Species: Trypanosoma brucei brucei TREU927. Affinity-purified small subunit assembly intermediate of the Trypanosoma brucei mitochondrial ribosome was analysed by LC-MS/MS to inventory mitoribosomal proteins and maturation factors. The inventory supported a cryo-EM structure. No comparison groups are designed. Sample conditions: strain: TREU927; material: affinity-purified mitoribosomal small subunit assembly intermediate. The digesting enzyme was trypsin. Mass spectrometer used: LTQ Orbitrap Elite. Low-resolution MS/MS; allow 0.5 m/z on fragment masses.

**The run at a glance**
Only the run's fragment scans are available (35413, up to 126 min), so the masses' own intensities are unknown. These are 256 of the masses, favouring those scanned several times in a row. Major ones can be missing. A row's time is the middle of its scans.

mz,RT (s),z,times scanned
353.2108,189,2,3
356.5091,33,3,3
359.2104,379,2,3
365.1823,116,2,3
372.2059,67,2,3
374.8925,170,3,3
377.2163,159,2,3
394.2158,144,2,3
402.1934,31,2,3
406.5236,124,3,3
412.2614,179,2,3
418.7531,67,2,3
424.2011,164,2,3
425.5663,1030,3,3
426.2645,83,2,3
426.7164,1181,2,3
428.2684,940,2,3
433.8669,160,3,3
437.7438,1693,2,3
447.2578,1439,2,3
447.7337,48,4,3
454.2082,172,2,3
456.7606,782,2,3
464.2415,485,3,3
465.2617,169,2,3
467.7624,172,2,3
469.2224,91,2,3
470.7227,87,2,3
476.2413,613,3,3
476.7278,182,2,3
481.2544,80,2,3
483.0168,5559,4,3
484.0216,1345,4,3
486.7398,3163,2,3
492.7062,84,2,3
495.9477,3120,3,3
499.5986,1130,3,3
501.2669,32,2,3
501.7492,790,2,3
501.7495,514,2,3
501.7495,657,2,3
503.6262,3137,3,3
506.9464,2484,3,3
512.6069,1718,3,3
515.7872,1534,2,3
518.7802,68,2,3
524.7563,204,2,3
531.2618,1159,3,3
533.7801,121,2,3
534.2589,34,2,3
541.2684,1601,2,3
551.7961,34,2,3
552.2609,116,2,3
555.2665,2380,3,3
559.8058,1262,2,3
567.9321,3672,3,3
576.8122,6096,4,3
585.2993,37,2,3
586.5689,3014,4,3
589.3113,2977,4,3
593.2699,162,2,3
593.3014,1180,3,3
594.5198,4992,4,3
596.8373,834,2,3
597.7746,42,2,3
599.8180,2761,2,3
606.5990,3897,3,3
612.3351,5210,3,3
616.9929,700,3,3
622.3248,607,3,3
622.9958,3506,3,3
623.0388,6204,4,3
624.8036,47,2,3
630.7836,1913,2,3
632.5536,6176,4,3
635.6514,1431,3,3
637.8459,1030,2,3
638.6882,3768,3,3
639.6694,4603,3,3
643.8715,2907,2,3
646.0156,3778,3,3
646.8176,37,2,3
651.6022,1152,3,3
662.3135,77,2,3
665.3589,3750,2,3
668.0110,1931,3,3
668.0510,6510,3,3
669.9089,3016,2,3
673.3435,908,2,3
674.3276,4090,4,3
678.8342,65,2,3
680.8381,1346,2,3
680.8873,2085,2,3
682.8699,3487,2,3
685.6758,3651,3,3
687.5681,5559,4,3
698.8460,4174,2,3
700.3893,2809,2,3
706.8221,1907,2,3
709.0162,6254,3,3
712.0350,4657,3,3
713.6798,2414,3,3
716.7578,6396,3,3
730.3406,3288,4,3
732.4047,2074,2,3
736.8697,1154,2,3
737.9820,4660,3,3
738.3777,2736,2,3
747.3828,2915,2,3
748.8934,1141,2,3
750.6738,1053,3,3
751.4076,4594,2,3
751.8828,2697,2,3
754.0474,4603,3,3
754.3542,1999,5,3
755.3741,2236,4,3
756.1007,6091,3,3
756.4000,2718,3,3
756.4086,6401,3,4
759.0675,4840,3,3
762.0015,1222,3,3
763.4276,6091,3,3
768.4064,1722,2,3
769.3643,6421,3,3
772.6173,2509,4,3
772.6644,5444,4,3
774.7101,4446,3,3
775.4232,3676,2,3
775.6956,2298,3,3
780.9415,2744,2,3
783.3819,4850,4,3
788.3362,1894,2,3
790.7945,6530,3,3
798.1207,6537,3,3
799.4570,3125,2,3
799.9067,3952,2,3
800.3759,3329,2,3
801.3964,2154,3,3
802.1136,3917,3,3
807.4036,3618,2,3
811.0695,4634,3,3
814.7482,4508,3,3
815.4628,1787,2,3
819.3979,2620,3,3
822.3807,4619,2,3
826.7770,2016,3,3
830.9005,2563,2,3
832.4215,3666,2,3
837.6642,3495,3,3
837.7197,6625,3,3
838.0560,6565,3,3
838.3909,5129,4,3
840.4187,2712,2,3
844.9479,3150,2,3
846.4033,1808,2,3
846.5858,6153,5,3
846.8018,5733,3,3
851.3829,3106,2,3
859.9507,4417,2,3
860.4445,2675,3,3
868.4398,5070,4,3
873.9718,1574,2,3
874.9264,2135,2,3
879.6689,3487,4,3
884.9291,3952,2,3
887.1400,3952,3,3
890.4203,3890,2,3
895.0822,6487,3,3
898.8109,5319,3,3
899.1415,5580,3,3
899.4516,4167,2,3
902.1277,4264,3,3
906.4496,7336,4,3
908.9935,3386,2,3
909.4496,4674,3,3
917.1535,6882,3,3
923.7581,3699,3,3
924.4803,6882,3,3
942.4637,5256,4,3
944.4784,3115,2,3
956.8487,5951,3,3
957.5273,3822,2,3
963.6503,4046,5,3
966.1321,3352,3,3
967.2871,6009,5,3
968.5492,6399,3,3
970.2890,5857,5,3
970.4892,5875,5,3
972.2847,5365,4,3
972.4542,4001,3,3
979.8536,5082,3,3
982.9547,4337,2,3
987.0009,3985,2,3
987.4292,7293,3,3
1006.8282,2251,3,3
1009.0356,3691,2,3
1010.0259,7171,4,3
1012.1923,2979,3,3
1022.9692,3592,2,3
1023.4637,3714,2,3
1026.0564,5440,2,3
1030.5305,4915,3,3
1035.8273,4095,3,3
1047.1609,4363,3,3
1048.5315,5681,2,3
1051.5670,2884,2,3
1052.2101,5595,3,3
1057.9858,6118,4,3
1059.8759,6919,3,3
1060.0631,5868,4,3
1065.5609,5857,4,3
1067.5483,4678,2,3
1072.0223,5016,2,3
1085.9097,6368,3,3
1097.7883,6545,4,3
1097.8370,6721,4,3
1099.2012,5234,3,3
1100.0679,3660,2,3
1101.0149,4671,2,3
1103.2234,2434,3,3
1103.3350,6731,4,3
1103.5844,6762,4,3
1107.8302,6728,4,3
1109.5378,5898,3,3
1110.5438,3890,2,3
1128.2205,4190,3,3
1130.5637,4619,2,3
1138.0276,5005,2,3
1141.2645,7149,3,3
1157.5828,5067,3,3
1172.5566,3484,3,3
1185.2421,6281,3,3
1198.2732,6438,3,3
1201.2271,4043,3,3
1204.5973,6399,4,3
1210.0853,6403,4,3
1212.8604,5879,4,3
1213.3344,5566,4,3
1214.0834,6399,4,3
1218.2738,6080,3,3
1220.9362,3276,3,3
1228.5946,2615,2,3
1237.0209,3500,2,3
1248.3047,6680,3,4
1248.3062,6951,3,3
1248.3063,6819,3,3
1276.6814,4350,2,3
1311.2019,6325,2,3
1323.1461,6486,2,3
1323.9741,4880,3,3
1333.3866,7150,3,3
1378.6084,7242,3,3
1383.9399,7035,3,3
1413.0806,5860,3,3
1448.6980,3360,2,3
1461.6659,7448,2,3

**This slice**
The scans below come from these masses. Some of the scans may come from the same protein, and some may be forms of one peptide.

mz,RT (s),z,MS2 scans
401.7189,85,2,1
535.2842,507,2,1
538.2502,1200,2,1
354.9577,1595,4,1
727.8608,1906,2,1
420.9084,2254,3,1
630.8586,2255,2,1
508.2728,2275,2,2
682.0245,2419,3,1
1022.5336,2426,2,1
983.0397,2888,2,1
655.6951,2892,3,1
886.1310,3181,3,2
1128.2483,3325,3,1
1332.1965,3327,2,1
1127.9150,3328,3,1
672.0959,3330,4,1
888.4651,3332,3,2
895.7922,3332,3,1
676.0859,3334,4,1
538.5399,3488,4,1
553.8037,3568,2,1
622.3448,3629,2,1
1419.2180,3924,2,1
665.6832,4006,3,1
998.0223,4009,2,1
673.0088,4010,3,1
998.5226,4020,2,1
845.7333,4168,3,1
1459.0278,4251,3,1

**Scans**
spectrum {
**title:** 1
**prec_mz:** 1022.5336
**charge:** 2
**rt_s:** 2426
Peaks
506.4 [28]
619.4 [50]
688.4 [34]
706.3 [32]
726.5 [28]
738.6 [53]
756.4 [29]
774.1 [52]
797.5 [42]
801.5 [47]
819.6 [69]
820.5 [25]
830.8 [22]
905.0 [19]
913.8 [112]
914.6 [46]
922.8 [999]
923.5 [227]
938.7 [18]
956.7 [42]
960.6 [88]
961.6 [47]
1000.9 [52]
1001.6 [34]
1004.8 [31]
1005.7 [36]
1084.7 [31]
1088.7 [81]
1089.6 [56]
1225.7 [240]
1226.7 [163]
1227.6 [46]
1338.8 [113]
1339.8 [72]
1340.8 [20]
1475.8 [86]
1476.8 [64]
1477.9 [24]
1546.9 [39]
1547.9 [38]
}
Ion assignments: 726.5 (y6) | 797.5 (y7) | 960.6 (y8) | 1088.7 (y9) | 1225.7 (y10) | 1338.8 (y11) | 1475.8 (y12) | 738.6 (y12(2+)) | 1546.9 (y13) | 774.1 (y13(2+)) | 922.8 (y16(2+)) | 706.3 (b7) | 819.6 (b8) | 956.7 (b9) | 1084.7 (b10) | 913.8 (y16-H2O(2+)) | 688.4 (b7-H2O) | 801.5 (b8-H2O) | 938.7 (b9-H2O) | 820.5 (b8 isotope) | 961.6 (y8 isotope) | 1089.6 (y9 isotope) | 1226.7 (y10 isotope) | 1339.8 (y11 isotope) | 1476.8 (y12 isotope) | 1547.9 (y13 isotope)
Candidate: TVPSLAHLHQYATSLYSR (firm)
Protein: Uncharacterized protein (Tb07.13M20.300, Q57YB5)

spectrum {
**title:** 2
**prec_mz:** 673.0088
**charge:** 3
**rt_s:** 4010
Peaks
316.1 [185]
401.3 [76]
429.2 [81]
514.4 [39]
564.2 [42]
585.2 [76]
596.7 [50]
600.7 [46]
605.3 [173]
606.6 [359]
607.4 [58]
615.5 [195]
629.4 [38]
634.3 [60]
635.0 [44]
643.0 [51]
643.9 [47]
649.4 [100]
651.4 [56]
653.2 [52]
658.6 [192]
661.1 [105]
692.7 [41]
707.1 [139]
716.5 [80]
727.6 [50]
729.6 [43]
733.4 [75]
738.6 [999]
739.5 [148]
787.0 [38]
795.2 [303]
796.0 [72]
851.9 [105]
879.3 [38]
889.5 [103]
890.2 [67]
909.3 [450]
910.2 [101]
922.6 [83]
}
Ion assignments: no assignments
Candidate: none found

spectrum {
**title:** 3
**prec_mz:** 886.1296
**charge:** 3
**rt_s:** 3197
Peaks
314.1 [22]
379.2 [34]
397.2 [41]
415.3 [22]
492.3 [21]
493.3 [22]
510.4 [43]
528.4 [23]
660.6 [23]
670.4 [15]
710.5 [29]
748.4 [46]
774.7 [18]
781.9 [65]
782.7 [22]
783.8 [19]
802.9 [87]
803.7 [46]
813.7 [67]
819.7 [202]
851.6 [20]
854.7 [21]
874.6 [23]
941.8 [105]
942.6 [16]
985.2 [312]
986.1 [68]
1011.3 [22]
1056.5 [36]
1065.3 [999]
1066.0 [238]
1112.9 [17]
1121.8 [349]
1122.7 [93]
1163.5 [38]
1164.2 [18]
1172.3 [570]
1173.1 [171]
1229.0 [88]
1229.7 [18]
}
Ion assignments: 802.9 (y14(2+)) | 941.8 (y16(2+)) | 985.2 (y17(2+)) | 1065.3 (y18(2+)) | 1121.8 (y19(2+)) | 748.4 (y19(3+)) | 1172.3 (y20(2+)) | 781.9 (y20(3+)) | 1229.0 (y21(2+)) | 819.7 (y21(3+)) | 314.1 (b3) | 415.3 (b4) | 528.4 (b5) | 397.2 (b4-H2O) | 510.4 (b5-H2O)
Candidate: SLITLC[+57.0215]SNYGVETAYTTQRPLLR (firm)
Protein: Uncharacterized protein (Tb07.13M20.300, Q57YB5)

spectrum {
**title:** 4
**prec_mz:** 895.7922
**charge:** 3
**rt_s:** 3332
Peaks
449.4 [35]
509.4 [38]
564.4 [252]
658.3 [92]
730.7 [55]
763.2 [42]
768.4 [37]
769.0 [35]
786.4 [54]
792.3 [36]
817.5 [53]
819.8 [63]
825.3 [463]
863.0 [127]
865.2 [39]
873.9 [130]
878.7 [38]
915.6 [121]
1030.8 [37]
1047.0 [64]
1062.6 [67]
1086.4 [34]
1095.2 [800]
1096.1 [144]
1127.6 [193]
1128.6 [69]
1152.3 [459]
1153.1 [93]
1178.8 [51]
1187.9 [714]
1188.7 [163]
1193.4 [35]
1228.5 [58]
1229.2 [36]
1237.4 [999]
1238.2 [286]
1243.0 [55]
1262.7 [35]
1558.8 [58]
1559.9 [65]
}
Ion assignments: 658.3 (y6) | 786.4 (y7) | 915.6 (y8) | 1127.6 (y10) | 564.4 (y10(2+)) | 1095.2 (y21(2+)) | 730.7 (y21(3+)) | 1152.3 (y22(2+)) | 1187.9 (y23(2+)) | 792.3 (y23(3+)) | 1237.4 (y24(2+)) | 825.3 (y24(3+)) | 863.0 (y25(3+)) | 1558.8 (b16) | 1128.6 (y10 isotope) | 1559.9 (b16 isotope)
Candidate: VIVANPVSALLESGADPDEKPVEGEK with a sodium ion in place of a proton (+21.982 Da); the site is not settled (good)
Protein: Uncharacterized protein (Tb07.13M20.300, Q57YB5)

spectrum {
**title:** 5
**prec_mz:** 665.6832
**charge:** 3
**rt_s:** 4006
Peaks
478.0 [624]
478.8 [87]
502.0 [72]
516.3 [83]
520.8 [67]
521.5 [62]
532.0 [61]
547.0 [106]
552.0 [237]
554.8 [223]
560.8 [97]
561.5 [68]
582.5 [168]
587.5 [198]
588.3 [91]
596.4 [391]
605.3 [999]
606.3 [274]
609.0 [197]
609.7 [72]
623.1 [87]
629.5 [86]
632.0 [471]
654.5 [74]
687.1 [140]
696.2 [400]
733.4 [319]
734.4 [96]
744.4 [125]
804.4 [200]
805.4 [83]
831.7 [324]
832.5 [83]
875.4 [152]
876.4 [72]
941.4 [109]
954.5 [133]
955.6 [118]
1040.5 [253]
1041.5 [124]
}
Ion assignments: 605.3 (y5) | 733.4 (y6) | 804.4 (y7) | 875.4 (y8) | 596.4 (b12(2+)) | 632.0 (b13(2+)) | 696.2 (b14(2+)) | 744.4 (b15(2+)) | 552.0 (b11-H2O(2+)) | 560.8 (b11(2+) or y16(3+)) | 587.5 (b12-H2O(2+) or y5-H2O) | 623.1 (b13-H2O(2+) or y12(2+)) | 606.3 (y5 isotope) | 734.4 (y6 isotope) | 805.4 (y7 isotope) | 876.4 (y8 isotope)
Candidate: AEDLIHAVVTAAAQPFGER (good)
Protein: Uncharacterized protein (Tb07.13M20.300, Q57YB5)

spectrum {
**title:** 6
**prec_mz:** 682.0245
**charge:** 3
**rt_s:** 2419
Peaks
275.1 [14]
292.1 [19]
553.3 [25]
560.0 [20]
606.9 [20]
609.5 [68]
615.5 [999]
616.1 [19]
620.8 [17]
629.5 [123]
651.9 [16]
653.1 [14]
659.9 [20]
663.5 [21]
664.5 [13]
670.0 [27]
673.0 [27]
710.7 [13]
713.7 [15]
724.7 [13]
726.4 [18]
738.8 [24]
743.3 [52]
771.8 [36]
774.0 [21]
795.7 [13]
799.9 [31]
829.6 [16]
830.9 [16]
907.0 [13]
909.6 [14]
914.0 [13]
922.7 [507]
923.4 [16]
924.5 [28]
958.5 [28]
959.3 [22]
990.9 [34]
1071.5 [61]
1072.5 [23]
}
Ion assignments: 670.0 (y11(2+)) | 774.0 (y13(2+)) | 922.7 (y16(2+)) | 659.9 (b12(2+)) | 1071.5 (y9-NH3) | 615.5 (y16(3+) or b11-H2O(2+)) | 1072.5 (y9-NH3 isotope)
Candidate: TVPSLAHLHQYATSLYSR (good)
Protein: Uncharacterized protein (Tb07.13M20.300, Q57YB5)

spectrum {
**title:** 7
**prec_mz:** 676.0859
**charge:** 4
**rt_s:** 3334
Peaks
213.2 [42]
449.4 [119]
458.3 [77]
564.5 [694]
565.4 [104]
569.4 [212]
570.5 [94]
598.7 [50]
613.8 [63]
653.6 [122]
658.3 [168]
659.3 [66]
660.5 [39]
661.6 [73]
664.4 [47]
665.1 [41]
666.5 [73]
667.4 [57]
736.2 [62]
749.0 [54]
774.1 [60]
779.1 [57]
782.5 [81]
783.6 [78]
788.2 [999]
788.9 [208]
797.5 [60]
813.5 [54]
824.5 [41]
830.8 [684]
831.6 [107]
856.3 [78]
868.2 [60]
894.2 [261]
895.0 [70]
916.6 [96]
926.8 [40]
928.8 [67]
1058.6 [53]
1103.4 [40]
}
Ion assignments: 658.3 (y6) | 458.3 (y8(2+)) | 564.5 (y10(2+)) | 797.5 (y23(3+)) | 830.8 (y24(3+)) | 868.2 (y25(3+)) | 213.2 (b2) | 666.5 (b13(2+)) | 788.2 (b16(2+)) | 894.2 (b18(2+)) | 779.1 (b16-H2O(2+)) | 659.3 (y6 isotope)
Candidate: VIVANPVSALLESGADPDEKPVEGEK with a calcium ion in place of two protons (+37.947 Da); the site is not settled (tentative)
Protein: Uncharacterized protein (Tb07.13M20.300, Q57YB5), if the peptide is right

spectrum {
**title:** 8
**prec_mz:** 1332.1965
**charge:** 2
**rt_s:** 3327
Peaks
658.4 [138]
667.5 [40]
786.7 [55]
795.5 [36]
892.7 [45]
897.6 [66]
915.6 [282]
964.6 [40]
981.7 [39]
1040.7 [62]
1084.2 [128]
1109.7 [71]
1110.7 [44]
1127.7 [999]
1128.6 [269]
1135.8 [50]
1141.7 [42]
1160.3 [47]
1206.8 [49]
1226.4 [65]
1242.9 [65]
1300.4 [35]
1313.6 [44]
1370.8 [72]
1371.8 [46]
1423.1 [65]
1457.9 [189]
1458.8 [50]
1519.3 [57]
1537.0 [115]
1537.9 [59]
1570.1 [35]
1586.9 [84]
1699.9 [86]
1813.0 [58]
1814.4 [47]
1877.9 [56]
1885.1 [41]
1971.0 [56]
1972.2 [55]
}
Compared with scan 4, the neutral mass is about 21.98 Da lighter. The peaks in common include scan 4's y6, y7, y8 and y10. Shifted by that mass, divided by the ion's charge: scan 4's b16 to 1537.0, y21(2+) to 1084.2, y24(2+) to 1226.4.
Ion assignments: 658.4 (y6) | 786.7 (y7) | 915.6 (y8) | 1127.7 (y10) | 1242.9 (y11) | 1313.6 (y12) | 1370.8 (y13) | 1457.9 (y14) | 1586.9 (y15) | 1699.9 (y16) | 1813.0 (y17) | 1971.0 (y19) | 1084.2 (y21(2+)) | 1226.4 (y24(2+)) | 964.6 (b10) | 1206.8 (b12) | 1537.0 (b16) | 1877.9 (b19) | 897.6 (y8-H2O) | 1109.7 (y10-H2O) | 1128.6 (y10 isotope) | 1371.8 (y13 isotope) | 1458.8 (y14 isotope) | 1537.9 (b16 isotope) | 1972.2 (y19 isotope)
Candidate: VIVANPVSALLESGADPDEKPVEGEK (firm)
Protein: Uncharacterized protein (Tb07.13M20.300, Q57YB5)

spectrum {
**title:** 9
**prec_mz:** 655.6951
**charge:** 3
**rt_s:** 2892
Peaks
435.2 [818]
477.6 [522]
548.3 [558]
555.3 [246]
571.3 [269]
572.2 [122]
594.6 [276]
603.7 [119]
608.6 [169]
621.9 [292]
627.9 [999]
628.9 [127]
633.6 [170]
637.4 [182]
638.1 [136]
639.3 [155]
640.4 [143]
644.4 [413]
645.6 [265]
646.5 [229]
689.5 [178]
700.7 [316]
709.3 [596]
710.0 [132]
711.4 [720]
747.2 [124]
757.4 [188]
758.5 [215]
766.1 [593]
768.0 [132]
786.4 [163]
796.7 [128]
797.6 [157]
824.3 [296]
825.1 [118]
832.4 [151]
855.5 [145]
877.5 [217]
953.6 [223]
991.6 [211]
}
Ion assignments: 435.2 (y3) | 548.3 (y4) | 711.4 (y5) | 953.6 (y7) | 571.3 (b10(2+)) | 627.9 (b11(2+)) | 709.3 (b12(2+)) | 766.1 (b13(2+))
Candidate: VLLNKEESVELYLPYR (good)
Protein: Uncharacterized protein (Tb07.13M20.300, Q57YB5)

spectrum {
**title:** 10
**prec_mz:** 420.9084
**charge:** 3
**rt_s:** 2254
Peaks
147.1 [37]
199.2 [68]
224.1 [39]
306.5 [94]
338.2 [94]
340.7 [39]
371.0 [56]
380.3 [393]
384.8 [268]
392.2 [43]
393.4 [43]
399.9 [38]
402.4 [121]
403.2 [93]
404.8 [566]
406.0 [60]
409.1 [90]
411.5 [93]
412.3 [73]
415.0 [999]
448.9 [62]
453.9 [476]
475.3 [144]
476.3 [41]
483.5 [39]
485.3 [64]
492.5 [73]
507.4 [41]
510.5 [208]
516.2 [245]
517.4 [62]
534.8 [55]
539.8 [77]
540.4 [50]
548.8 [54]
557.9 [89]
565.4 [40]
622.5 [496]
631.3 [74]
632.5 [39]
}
Ion assignments: 147.1 (y1) | 475.3 (y5) | 306.5 (y6(2+)) | 380.3 (y7(2+)) | 453.9 (y8(2+)) | 510.5 (y9(2+)) | 224.1 (b2-H2O) | 338.2 (b3-NH3) | 485.3 (b4-NH3) | 384.8 (b6-H2O(2+)) | 557.9 (b10(2+) or y10-H2O(2+)) | 415.0 (prec-H2O(3+)) | 476.3 (y5 isotope)
Candidate: QLLFFHAGSLK (firm)
Protein: Uncharacterized protein (Tb07.13M20.300, Q57YB5)

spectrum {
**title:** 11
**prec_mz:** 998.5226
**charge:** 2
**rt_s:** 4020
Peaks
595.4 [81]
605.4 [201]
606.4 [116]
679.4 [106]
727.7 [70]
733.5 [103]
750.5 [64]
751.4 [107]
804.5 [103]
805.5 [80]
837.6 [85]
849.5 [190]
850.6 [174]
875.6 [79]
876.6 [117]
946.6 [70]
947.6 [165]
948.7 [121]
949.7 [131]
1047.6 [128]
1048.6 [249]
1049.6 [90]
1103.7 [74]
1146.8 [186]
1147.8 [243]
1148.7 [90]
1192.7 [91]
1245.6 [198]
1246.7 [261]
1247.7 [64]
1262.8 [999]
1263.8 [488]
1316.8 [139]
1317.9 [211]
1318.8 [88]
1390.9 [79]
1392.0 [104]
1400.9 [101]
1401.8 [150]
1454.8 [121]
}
Ion assignments: 605.4 (y5) | 733.5 (y6) | 804.5 (y7) | 875.6 (y8) | 946.6 (y9) | 1047.6 (y10) | 1146.8 (y11) | 1245.6 (y12) | 1316.8 (y13) | 727.7 (y14(2+)) | 679.4 (b6) | 750.5 (b7) | 849.5 (b8) | 1262.8 (b13) | 1390.9 (b14) | 1103.7 (b11-NH3) | 1263.8 (b13 isotope)
Candidate: AEDLIHAVVTAAAQPFGER as its M+1 isotope (firm)
Protein: Uncharacterized protein (Tb07.13M20.300, Q57YB5)

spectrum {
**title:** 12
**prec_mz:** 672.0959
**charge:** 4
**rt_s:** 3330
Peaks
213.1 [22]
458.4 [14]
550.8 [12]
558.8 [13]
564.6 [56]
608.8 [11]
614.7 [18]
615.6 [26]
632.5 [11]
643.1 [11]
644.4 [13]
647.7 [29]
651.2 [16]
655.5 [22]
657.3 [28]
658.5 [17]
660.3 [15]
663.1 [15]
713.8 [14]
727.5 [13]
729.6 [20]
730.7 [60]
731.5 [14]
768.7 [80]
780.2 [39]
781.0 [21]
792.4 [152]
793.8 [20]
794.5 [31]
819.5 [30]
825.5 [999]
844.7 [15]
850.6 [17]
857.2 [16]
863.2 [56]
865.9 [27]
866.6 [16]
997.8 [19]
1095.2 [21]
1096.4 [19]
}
Ion assignments: no assignments
Candidate: unknown

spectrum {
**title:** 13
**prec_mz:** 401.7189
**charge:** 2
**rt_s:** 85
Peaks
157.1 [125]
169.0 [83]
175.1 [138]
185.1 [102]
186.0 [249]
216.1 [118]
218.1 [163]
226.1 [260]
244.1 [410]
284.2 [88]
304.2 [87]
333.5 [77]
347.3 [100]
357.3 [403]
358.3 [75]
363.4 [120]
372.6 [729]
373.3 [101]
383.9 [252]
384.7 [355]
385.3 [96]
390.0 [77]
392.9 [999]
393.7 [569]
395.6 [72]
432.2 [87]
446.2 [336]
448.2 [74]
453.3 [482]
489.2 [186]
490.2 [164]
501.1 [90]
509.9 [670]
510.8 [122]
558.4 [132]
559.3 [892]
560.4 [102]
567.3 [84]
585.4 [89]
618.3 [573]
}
Ion assignments: 218.1 (y2) | 347.3 (y3) | 446.2 (y4) | 559.3 (y5) | 244.1 (b2) | 357.3 (b3) | 585.4 (b5) | 226.1 (b2-H2O) | 567.3 (b5-H2O) | 216.1 (a2) | 392.9 (prec-H2O(2+)) | 358.3 (b3 isotope) | 560.4 (y5 isotope)
Candidate: NEIVEAK (good)
Protein: Uncharacterized protein (Tb07.13M20.300, Q57YB5)

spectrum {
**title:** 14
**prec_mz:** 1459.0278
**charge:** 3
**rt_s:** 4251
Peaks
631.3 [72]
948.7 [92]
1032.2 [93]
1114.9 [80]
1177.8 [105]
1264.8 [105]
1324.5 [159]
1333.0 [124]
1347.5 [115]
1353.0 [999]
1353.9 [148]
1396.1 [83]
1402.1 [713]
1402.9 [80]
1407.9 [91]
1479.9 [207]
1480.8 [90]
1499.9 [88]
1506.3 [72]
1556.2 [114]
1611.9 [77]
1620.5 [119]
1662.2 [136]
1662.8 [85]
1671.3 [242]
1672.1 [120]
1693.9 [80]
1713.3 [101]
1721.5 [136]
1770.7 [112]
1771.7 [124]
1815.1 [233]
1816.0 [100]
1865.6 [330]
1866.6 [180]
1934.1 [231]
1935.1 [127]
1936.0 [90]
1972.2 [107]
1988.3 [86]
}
Ion assignments: 631.3 (y5) | 948.7 (y8) | 1479.9 (y12) | 1934.1 (y16) | 1721.5 (y29(2+)) | 1865.6 (y32(2+)) | 1972.2 (y34-H2O(2+)) | 1480.8 (y12 isotope) | 1935.1 (y16 isotope)
Candidate: VAFPTETSTVTDTTNM[+15.9949]KEETNKPLEDSEWEFAVLLDDR (good)
Protein: Uncharacterized protein (Tb07.13M20.300, Q57YB5)

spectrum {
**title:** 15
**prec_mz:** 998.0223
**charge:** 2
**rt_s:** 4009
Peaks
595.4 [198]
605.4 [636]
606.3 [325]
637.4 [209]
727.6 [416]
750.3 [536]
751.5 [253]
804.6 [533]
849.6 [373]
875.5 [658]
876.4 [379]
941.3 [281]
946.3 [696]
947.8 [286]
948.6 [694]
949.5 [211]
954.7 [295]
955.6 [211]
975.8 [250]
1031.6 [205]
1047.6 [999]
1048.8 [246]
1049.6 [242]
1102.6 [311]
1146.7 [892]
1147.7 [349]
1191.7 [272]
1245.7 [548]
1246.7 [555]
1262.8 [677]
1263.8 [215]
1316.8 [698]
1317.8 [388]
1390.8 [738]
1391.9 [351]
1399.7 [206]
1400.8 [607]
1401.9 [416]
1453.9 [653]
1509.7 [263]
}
The same neutral mass as scan 5, at another charge and at about the same time. The peaks in common include that scan's y5, y7 and y8.
Ion assignments: 605.4 (y5) | 804.6 (y7) | 875.5 (y8) | 1047.6 (y10) | 1146.7 (y11) | 1245.7 (y12) | 1316.8 (y13) | 1453.9 (y14) | 727.6 (y14(2+)) | 849.6 (b8) | 948.6 (b9) | 1191.7 (b12) | 1262.8 (b13) | 1390.8 (b14) | 1031.6 (b10-H2O) | 606.3 (y5 isotope) | 876.4 (y8 isotope) | 949.5 (b9 isotope) | 1147.7 (y11 isotope) | 1263.8 (b13 isotope) | 1317.8 (y13 isotope) | 1391.9 (b14 isotope)
Candidate: AEDLIHAVVTAAAQPFGER (firm)
Protein: Uncharacterized protein (Tb07.13M20.300, Q57YB5)

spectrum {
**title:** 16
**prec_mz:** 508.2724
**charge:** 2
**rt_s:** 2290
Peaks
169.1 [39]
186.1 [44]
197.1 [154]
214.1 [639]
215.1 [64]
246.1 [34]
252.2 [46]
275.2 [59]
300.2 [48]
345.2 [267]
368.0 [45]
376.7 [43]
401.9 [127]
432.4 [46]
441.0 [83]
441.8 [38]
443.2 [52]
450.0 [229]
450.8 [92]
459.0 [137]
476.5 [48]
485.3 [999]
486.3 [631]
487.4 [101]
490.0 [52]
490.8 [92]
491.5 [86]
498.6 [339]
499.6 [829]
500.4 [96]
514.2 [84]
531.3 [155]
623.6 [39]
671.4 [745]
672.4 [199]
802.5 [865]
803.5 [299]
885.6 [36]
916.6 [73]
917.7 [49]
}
Ion assignments: 275.2 (y3) | 485.3 (y5) | 671.4 (y6) | 802.5 (y7) | 401.9 (y7(2+)) | 916.6 (y8) | 459.0 (y8(2+)) | 214.1 (b2) | 345.2 (b3) | 531.3 (b4) | 197.1 (b2-NH3) | 514.2 (b4-NH3) | 186.1 (a2) | 499.6 (prec-H2O(2+)) | 672.4 (y6 isotope) | 803.5 (y7 isotope) | 917.7 (y8 isotope)
Candidate: VNMWPLGAK (firm)
Protein: Uncharacterized protein (Tb07.13M20.300, Q57YB5)

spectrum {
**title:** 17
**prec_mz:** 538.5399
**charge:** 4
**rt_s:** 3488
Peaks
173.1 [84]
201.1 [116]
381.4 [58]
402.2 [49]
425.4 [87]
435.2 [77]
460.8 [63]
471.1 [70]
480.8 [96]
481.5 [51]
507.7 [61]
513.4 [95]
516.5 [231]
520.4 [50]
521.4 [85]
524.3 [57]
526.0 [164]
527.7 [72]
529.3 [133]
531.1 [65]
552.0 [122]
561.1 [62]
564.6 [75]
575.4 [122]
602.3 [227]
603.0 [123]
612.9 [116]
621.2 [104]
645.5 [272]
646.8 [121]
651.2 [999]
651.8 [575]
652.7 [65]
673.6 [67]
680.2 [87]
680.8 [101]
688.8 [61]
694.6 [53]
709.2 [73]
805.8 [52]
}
Ion assignments: 381.4 (y6(2+)) | 480.8 (y8(2+)) | 602.3 (y11(2+)) | 651.8 (y12(2+)) | 612.9 (y17(3+)) | 651.2 (y18(3+)) | 201.1 (b2) | 425.4 (b8(2+)) | 561.1 (b11(2+)) | 524.3 (b5-H2O) | 173.1 (a2) | 516.5 (y9(2+) or b10-H2O(2+)) | 552.0 (y10(2+) or b11-H2O(2+))
Candidate: AEDLIHAVVTAAAQPFGERR (firm)
Protein: Uncharacterized protein (Tb07.13M20.300, Q57YB5)

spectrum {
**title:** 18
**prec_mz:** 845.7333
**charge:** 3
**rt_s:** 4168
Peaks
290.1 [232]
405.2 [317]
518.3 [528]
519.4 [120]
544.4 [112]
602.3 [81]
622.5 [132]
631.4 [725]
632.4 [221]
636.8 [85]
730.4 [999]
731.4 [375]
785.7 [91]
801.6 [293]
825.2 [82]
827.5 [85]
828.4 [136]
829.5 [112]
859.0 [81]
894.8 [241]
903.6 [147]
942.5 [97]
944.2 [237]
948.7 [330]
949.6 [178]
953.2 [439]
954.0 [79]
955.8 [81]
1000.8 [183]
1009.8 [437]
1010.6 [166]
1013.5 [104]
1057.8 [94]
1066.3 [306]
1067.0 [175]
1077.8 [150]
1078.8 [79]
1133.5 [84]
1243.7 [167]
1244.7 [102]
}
Ion assignments: 290.1 (y2) | 405.2 (y3) | 518.3 (y4) | 631.4 (y5) | 730.4 (y6) | 801.6 (y7) | 948.7 (y8) | 602.3 (b5) | 636.8 (b11(2+)) | 903.6 (b15(2+)) | 953.2 (b16(2+)) | 1009.8 (b17(2+)) | 1066.3 (b18(2+)) | 859.0 (b14-H2O(2+)) | 519.4 (y4 isotope) | 731.4 (y6 isotope) | 949.6 (y8 isotope)
Candidate: EETNKPLEDSEWEFAVLLDDR (firm)
Protein: Uncharacterized protein (Tb07.13M20.300, Q57YB5)

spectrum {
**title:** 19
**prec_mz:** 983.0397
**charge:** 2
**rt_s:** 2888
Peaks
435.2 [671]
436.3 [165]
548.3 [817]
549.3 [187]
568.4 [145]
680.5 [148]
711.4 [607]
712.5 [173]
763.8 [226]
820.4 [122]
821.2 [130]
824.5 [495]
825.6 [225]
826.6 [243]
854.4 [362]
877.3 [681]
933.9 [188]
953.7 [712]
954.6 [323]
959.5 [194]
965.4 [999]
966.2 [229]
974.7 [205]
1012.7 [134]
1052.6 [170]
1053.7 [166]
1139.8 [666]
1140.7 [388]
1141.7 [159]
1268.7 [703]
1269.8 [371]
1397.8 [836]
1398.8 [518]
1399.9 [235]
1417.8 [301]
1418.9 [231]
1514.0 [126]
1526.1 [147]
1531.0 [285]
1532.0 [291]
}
The same neutral mass as scan 9, at another charge and at about the same time. Shared peaks include that scan's y3, y4, y5 and y7.
Ion assignments: 435.2 (y3) | 548.3 (y4) | 711.4 (y5) | 824.5 (y6) | 953.7 (y7) | 1052.6 (y8) | 1139.8 (y9) | 1268.7 (y10) | 1397.8 (y11) | 763.8 (y12(2+)) | 820.4 (y13(2+)) | 877.3 (y14(2+)) | 568.4 (b5) | 826.6 (b7) | 1012.7 (b9) | 1141.7 (b10) | 1417.8 (b12) | 1531.0 (b13) | 680.5 (b6-NH3) | 1514.0 (b13-NH3) | 436.3 (y3 isotope) | 549.3 (y4 isotope) | 712.5 (y5 isotope) | 825.6 (y6 isotope) | 954.6 (y7 isotope) | 1140.7 (y9 isotope) | 1269.8 (y10 isotope) | 1398.8 (y11 isotope) | 1418.9 (b12 isotope) | 1532.0 (b13 isotope)
Candidate: VLLNKEESVELYLPYR (firm)
Protein: Uncharacterized protein (Tb07.13M20.300, Q57YB5)

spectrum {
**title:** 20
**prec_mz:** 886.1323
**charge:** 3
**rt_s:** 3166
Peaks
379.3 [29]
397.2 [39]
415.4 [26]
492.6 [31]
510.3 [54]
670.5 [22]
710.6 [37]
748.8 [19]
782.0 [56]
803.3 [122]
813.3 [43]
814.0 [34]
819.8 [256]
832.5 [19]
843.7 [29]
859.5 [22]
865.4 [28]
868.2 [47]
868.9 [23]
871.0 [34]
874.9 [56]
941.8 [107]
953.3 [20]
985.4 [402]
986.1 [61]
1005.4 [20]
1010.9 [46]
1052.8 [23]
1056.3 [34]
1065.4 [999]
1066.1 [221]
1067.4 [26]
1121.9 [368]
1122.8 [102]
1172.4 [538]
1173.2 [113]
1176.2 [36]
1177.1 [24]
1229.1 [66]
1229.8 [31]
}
The same precursor as scan 3. Shared peaks include scan 3's b4, y14(2+), y16(2+), y17(2+), y18(2+), y19(2+), y20(2+) and y21(3+).
Ion assignments: 803.3 (y14(2+)) | 941.8 (y16(2+)) | 985.4 (y17(2+)) | 1065.4 (y18(2+)) | 1121.9 (y19(2+)) | 1172.4 (y20(2+)) | 819.8 (y21(3+)) | 415.4 (b4) | 397.2 (b4-H2O) | 510.3 (b5-H2O) | 670.5 (b6-H2O) | 1176.2 (b21-H2O(2+))
Candidate: SLITLC[+57.0215]SNYGVETAYTTQRPLLR (good)
Protein: Uncharacterized protein (Tb07.13M20.300, Q57YB5)

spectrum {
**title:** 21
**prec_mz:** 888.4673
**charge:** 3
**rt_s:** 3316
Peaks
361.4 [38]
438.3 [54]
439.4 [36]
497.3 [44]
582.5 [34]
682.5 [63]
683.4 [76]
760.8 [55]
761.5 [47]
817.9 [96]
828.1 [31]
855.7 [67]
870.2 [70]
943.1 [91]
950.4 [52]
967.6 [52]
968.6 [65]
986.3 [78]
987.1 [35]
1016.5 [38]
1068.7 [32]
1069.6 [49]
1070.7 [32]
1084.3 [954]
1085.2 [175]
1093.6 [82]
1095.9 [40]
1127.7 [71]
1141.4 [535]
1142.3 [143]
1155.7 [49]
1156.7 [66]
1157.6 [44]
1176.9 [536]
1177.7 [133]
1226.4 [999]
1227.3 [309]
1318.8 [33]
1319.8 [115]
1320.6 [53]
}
The same neutral mass as scan 8, at another charge and at about the same time. The peaks in common include scan 8's y10, y21(2+) and y24(2+).
Ion assignments: 1127.7 (y10) | 986.3 (y19(2+)) | 1084.3 (y21(2+)) | 1141.4 (y22(2+)) | 1176.9 (y23(2+)) | 1226.4 (y24(2+)) | 497.3 (b5) | 817.9 (y24(3+) or b17(2+))
Candidate: VIVANPVSALLESGADPDEKPVEGEK (tentative)
Protein: Uncharacterized protein (Tb07.13M20.300, Q57YB5), if the peptide is right

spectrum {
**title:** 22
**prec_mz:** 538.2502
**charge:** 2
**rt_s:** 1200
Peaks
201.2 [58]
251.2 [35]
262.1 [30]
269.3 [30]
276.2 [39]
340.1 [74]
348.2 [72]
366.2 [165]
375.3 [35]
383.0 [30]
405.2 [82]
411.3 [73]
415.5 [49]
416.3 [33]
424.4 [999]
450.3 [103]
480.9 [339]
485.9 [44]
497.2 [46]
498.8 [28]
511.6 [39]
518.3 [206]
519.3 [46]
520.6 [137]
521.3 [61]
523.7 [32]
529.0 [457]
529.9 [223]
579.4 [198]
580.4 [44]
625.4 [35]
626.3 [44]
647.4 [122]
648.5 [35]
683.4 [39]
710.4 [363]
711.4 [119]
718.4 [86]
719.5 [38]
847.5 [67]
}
Ion assignments: 450.3 (y3) | 579.4 (y4) | 710.4 (y5) | 847.5 (y6) | 424.4 (y6(2+)) | 480.9 (y7(2+)) | 366.2 (b3) | 497.2 (b4) | 626.3 (b5) | 348.2 (b3-H2O) | 201.2 (a2) | 529.0 (prec-H2O(2+)) | 580.4 (y4 isotope) | 711.4 (y5 isotope)
Candidate: DLHMEFQR (firm)
Protein: Uncharacterized protein (Tb07.13M20.300, Q57YB5)

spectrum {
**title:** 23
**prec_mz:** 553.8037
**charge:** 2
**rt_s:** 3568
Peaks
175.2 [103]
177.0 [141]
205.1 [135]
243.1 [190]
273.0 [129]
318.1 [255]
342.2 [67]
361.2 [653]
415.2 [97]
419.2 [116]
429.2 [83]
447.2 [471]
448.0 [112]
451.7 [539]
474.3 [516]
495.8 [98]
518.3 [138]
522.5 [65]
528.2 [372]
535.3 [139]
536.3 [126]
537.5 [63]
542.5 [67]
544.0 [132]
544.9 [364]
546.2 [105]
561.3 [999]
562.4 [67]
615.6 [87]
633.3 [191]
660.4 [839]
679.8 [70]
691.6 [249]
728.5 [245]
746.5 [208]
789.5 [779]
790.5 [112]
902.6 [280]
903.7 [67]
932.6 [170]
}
Ion assignments: 175.2 (y1) | 361.2 (y2) | 474.3 (y3) | 561.3 (y4) | 660.4 (y5) | 789.5 (y6) | 902.6 (y7) | 451.7 (y7(2+)) | 205.1 (b2) | 318.1 (b3) | 447.2 (b4) | 633.3 (b6) | 746.5 (b7) | 932.6 (b8) | 429.2 (b4-H2O) | 528.2 (b5-H2O) | 728.5 (b7-H2O) | 177.0 (a2) | 518.3 (a5) | 544.9 (prec-H2O(2+)) | 448.0 (b4 isotope) | 562.4 (y4 isotope) | 790.5 (y6 isotope) | 903.7 (y7 isotope)
Candidate: GFLEVSLWR (firm)
Protein: Uncharacterized protein (Tb07.13M20.300, Q57YB5)

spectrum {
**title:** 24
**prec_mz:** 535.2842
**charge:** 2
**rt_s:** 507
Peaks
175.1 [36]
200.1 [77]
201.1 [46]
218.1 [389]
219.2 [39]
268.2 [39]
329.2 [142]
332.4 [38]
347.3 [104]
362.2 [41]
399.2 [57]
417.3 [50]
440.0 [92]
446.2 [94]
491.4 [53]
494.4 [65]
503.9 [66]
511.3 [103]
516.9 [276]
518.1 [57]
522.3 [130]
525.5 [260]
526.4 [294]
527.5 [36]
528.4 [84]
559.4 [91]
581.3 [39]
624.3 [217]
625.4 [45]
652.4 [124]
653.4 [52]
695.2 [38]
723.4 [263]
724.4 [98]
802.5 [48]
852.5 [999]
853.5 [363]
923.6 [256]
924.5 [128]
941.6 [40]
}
Relative to scan 13, this peptide measures about 267.13 Da heavier. Recurring here: scan 13's y2, y3, y4 and y5. Shifted by that mass: scan 13's b2 to 511.3 (b4 here), b3 to 624.3 (b5 here), b5 to 852.5 (b7 here).
Ion assignments: 218.1 (y2) | 347.3 (y3) | 446.2 (y4) | 559.4 (y5) | 802.5 (y7) | 268.2 (b2) | 511.3 (b4) | 624.3 (b5) | 723.4 (b6) | 362.2 (b6(2+)) | 852.5 (b7) | 923.6 (b8) | 200.1 (y2-H2O) | 329.2 (y3-H2O) | 941.6 (y8-NH3) | 494.4 (b4-NH3) | 526.4 (prec-H2O(2+)) | 625.4 (b5 isotope) | 724.4 (b6 isotope) | 853.5 (b7 isotope) | 924.5 (b8 isotope)
Candidate: [-17.0265]-QRNEIVEAK (firm)
Protein: Uncharacterized protein (Tb07.13M20.300, Q57YB5)

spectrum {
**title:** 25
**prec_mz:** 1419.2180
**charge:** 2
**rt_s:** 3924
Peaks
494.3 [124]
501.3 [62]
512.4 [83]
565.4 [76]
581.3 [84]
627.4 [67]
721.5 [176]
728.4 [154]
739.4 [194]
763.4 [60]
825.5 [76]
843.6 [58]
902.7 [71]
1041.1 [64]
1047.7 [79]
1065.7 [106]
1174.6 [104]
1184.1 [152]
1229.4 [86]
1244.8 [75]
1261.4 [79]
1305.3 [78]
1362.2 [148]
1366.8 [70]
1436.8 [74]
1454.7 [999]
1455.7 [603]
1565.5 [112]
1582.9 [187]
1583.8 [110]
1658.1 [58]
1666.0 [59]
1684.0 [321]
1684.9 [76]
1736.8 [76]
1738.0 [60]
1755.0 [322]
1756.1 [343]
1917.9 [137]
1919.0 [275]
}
Ion assignments: 494.3 (y4) | 565.4 (y5) | 728.4 (y6) | 843.6 (y7) | 1244.8 (y11) | 1454.7 (y13) | 1582.9 (y14) | 1684.0 (y15) | 1755.0 (y16) | 1917.9 (y17) | 1041.1 (y18(2+)) | 1305.3 (y24(2+)) | 825.5 (y7-H2O) | 1436.8 (y13-H2O) | 1666.0 (y15-H2O) | 1736.8 (y16-H2O) | 1174.6 (y21-H2O(2+)) | 627.4 (b7-NH3) | 739.4 (b8-H2O) | 902.7 (b9-H2O) | 1065.7 (b10-H2O) | 1366.8 (b13-NH3) | 1455.7 (y13 isotope) | 1583.8 (y14 isotope) | 1684.9 (y15 isotope) | 1756.1 (y16 isotope)
Candidate: DIAATATLYYATKPLSNSLDYASPYK (good)
Protein: Uncharacterized protein (Tb07.13M20.300, Q57YB5)

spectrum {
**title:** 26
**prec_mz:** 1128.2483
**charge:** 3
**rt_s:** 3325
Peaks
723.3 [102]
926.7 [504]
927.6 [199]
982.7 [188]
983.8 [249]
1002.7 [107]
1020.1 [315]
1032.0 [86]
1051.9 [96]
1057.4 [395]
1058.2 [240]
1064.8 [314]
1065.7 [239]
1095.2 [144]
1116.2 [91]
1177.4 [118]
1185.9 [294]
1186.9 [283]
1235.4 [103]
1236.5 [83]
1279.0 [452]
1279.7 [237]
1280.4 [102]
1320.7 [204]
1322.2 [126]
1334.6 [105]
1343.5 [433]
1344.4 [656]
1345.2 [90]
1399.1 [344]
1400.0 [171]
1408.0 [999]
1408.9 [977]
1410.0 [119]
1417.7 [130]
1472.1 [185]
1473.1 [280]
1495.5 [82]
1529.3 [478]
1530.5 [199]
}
Ion assignments: 723.3 (y6) | 926.7 (y16(2+)) | 983.8 (y17(2+)) | 1064.8 (y18(2+)) | 1185.9 (y20(2+)) | 1279.0 (y22(2+)) | 1343.5 (y23(2+)) | 1408.0 (y24(2+)) | 1472.1 (y25(2+)) | 1529.3 (y26(2+)) | 1020.1 (y26(3+)) | 1417.7 (b12) | 1032.0 (b17(2+))
Candidate: VLLNKEESVELYLPYRDAN[+0.9840]GELLAQGEYR (fair); or VLLNKEESVELYLPYRDANGELLAQGEYR as its M+1 isotope (speculative)
A deamidated peptide is hard to tell from a heavier isotope of the unmodified one.
Protein: Uncharacterized protein (Tb07.13M20.300, Q57YB5)

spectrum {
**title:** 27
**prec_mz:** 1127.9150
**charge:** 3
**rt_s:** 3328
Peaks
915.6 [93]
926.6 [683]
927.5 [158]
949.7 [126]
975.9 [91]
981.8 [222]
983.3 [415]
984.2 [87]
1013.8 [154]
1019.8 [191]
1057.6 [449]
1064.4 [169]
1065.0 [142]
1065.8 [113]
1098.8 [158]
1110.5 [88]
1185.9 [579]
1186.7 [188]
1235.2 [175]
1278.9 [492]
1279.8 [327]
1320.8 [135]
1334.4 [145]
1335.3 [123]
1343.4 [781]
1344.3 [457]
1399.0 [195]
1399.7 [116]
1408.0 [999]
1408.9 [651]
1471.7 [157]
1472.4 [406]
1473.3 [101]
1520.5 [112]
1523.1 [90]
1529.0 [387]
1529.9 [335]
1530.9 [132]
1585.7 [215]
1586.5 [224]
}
Relative to scan 19, the neutral mass is about 1416.66 Da heavier. Shifted by that mass, divided by the ion's charge: that scan's y12(2+) to 1471.7 (y25(2+) here), y13(2+) to 1529.0 (y26(2+) here), y14(2+) to 1585.7 (y27(2+) here).
Ion assignments: 949.7 (y8) | 1320.8 (y12) | 926.6 (y16(2+)) | 983.3 (y17(2+)) | 1065.0 (y18(2+)) | 1185.9 (y20(2+)) | 1235.2 (y21(2+)) | 1278.9 (y22(2+)) | 1343.4 (y23(2+)) | 1408.0 (y24(2+)) | 1471.7 (y25(2+)) | 981.8 (y25(3+)) | 1529.0 (y26(2+)) | 1019.8 (y26(3+)) | 1585.7 (y27(2+)) | 1057.6 (y27(3+)) | 1523.1 (b27(2+)) | 1399.7 (b12-H2O)
Candidate: VLLNKEESVELYLPYRDANGELLAQGEYR (firm)
Protein: Uncharacterized protein (Tb07.13M20.300, Q57YB5)

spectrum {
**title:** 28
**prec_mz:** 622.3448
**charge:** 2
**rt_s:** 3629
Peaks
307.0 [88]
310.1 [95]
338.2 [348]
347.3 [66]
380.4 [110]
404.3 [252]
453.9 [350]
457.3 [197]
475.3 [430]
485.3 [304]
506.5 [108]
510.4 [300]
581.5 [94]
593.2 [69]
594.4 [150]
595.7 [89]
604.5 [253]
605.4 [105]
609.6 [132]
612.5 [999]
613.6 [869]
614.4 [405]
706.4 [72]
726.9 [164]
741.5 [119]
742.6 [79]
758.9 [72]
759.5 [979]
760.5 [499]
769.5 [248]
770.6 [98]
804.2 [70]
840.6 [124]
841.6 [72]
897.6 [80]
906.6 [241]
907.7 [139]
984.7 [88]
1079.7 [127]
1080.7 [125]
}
Compared with scan 10, the neutral mass is about 17.03 Da lighter. Recurring here: scan 10's y5, y6(2+), y7(2+), y8(2+) and y9(2+).
Ion assignments: 347.3 (y3) | 404.3 (y4) | 475.3 (y5) | 612.5 (y6) | 307.0 (y6(2+)) | 759.5 (y7) | 380.4 (y7(2+)) | 906.6 (y8) | 453.9 (y8(2+)) | 510.4 (y9(2+)) | 338.2 (b3) | 485.3 (b4) | 769.5 (b6) | 840.6 (b7) | 897.6 (b8) | 984.7 (b9) | 594.4 (y6-H2O) | 1079.7 (b10-H2O) | 310.1 (a3) | 457.3 (a4 or y5-H2O) | 741.5 (y7-H2O or a6) | 760.5 (y7 isotope) | 770.6 (b6 isotope) | 841.6 (b7 isotope) | 907.7 (y8 isotope)
Candidate: [-17.0265]-QLLFFHAGSLK (firm)
Protein: Uncharacterized protein (Tb07.13M20.300, Q57YB5)

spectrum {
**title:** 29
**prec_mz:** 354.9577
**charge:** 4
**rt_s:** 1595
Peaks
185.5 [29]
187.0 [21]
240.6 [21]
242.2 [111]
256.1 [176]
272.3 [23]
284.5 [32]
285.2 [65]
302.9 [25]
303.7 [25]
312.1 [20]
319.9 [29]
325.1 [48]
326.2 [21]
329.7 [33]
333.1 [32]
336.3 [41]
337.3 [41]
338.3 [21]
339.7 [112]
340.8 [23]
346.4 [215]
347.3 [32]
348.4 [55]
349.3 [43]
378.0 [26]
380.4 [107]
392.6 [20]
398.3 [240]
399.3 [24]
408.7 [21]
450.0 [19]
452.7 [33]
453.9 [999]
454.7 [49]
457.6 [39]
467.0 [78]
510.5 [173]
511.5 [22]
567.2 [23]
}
Against scan 10, the neutral mass is about 156.10 Da heavier. Shared peaks include scan 10's y7(2+), y8(2+) and y9(2+).
Ion assignments: 380.4 (y7(2+)) | 453.9 (y8(2+)) | 510.5 (y9(2+)) | 285.2 (b2) | 398.3 (b3) | 256.1 (b4(2+)) | 242.2 (y2-H2O) | 399.3 (b3 isotope)
Candidate: RQLLFFHAGSLK (firm)
Protein: Uncharacterized protein (Tb07.13M20.300, Q57YB5)

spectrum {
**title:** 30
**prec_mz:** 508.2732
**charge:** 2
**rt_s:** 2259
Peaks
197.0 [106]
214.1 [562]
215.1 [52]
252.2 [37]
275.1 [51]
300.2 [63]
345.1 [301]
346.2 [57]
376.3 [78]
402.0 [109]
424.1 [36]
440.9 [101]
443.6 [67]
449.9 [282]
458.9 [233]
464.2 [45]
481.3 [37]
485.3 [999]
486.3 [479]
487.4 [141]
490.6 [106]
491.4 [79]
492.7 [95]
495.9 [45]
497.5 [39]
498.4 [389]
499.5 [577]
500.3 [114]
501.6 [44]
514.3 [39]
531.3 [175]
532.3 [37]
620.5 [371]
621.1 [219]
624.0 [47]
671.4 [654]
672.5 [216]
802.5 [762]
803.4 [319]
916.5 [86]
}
Same precursor as scan 16. Shared peaks include that scan's b4, y3, y5, y6, y7, y7(2+), y8 and y8(2+).
Ion assignments: 275.1 (y3) | 485.3 (y5) | 671.4 (y6) | 802.5 (y7) | 402.0 (y7(2+)) | 916.5 (y8) | 458.9 (y8(2+)) | 214.1 (b2) | 345.1 (b3) | 531.3 (b4) | 197.0 (b2-NH3) | 514.3 (b4-NH3) | 499.5 (prec-H2O(2+)) | 532.3 (b4 isotope) | 672.5 (y6 isotope) | 803.4 (y7 isotope)
Candidate: VNMWPLGAK (firm)
Protein: Uncharacterized protein (Tb07.13M20.300, Q57YB5)

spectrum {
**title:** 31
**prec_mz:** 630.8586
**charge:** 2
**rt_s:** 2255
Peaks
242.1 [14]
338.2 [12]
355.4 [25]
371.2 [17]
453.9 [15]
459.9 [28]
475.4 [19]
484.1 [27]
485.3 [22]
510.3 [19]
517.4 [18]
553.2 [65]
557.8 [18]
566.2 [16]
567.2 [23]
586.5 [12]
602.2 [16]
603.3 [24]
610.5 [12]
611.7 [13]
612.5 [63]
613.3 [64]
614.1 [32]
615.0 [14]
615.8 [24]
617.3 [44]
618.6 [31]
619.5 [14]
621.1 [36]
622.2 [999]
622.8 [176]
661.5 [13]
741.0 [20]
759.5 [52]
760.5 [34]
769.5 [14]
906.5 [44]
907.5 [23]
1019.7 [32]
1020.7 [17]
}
Relative to scan 28, this peptide measures about 17.03 Da heavier. Recurring here: scan 28's y6, y7 and y8. Moved by the same mass: that scan's b3 to 355.4.
Ion assignments: 612.5 (y6) | 759.5 (y7) | 906.5 (y8) | 1019.7 (y9) | 355.4 (b3) | 622.2 (prec-H2O(2+)) | 907.5 (y8 isotope) | 1020.7 (y9 isotope)
Candidate: QLLFFHAGSLK (firm)
Protein: Uncharacterized protein (Tb07.13M20.300, Q57YB5)

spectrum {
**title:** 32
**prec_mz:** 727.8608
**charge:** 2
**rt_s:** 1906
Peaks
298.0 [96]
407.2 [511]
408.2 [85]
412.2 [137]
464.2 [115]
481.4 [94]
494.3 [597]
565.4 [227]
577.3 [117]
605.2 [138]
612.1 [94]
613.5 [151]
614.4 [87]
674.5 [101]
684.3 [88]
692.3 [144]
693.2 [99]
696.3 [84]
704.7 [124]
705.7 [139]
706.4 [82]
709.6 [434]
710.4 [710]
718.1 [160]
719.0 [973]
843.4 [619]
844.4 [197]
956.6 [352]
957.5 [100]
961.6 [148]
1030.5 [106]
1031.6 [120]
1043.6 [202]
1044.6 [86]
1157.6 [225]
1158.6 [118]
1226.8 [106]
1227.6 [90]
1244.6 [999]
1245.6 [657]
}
Against scan 25, this peptide measures about 1382.71 Da lighter. The peaks in common include that scan's y4, y5, y7 and y11.
Ion assignments: 407.2 (y3) | 494.3 (y4) | 565.4 (y5) | 843.4 (y7) | 956.6 (y8) | 1043.6 (y9) | 1157.6 (y10) | 1244.6 (y11) | 412.2 (b4) | 961.6 (b9) | 1030.5 (b10-H2O) | 1031.6 (b10-NH3) | 710.4 (b7-NH3 or y6-H2O) | 719.0 (prec-H2O(2+)) | 408.2 (y3 isotope) | 844.4 (y7 isotope) | 957.5 (y8 isotope) | 1044.6 (y9 isotope) | 1158.6 (y10 isotope) | 1245.6 (y11 isotope)
Candidate: PLSNSLDYASPYK (firm)
Protein: Uncharacterized protein (Tb07.13M20.300, Q57YB5)

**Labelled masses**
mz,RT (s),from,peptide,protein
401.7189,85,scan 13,NEIVEAK,Tb07.13M20.300
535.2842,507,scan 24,[-17.0265]-QRNEIVEAK,Tb07.13M20.300
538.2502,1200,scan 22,DLHMEFQR,Tb07.13M20.300
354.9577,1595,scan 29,RQLLFFHAGSLK,Tb07.13M20.300
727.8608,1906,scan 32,PLSNSLDYASPYK,Tb07.13M20.300
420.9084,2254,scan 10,QLLFFHAGSLK,Tb07.13M20.300
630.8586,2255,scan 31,QLLFFHAGSLK,Tb07.13M20.300
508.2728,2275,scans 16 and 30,VNMWPLGAK,Tb07.13M20.300
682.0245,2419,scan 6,TVPSLAHLHQYATSLYSR,Tb07.13M20.300
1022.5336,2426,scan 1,TVPSLAHLHQYATSLYSR,Tb07.13M20.300
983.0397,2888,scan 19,VLLNKEESVELYLPYR,Tb07.13M20.300
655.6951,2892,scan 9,VLLNKEESVELYLPYR,Tb07.13M20.300
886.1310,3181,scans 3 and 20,SLITLC[+57.0215]SNYGVETAYTTQRPLLR,Tb07.13M20.300
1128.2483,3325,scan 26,VLLNKEESVELYLPYRDAN[+0.9840]GELLAQGEYR (uncertain),Tb07.13M20.300
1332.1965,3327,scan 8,VIVANPVSALLESGADPDEKPVEGEK,Tb07.13M20.300
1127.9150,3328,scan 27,VLLNKEESVELYLPYRDANGELLAQGEYR,Tb07.13M20.300
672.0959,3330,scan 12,unknown,-
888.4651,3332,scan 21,VIVANPVSALLESGADPDEKPVEGEK (uncertain),"Tb07.13M20.300, if the peptide is right"
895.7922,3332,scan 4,"VIVANPVSALLESGADPDEKPVEGEK, carrying a sodium ion in place of a proton (+21.982 Da) at an undetermined site",Tb07.13M20.300
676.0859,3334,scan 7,"VIVANPVSALLESGADPDEKPVEGEK and a calcium ion in place of two protons (+37.947 Da), position not fixed by the fragments (only a guess)","Tb07.13M20.300, if the peptide is right"
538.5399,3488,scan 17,AEDLIHAVVTAAAQPFGERR,Tb07.13M20.300
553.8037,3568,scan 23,GFLEVSLWR,Tb07.13M20.300
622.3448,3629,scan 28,[-17.0265]-QLLFFHAGSLK,Tb07.13M20.300
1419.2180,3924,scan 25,DIAATATLYYATKPLSNSLDYASPYK,Tb07.13M20.300
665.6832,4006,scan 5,AEDLIHAVVTAAAQPFGER,Tb07.13M20.300
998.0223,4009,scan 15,AEDLIHAVVTAAAQPFGER,Tb07.13M20.300
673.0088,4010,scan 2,unknown,-
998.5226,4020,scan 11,AEDLIHAVVTAAAQPFGER as its M+1 isotope,Tb07.13M20.300
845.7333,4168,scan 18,EETNKPLEDSEWEFAVLLDDR,Tb07.13M20.300
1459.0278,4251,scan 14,VAFPTETSTVTDTTNM[+15.9949]KEETNKPLEDSEWEFAVLLDDR,Tb07.13M20.300

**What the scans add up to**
- Scans 1, 3, 4, 5, 6, 8, 9, 10, 11, 13, 14, 15, 16, 17, 18, 19, 20, 22, 23, 24, 25, 26, 27, 28, 29, 30, 31 and 32: 18 peptides of Uncharacterized protein (Tb07.13M20.300, Q57YB5). These scans cover residues 472-509, 513-535, 543-562, 568-575, 583-617, 663-671, 680-688, 698-715 and 720-786 of its 1165 residues. Scans 7 and 21 may belong here too.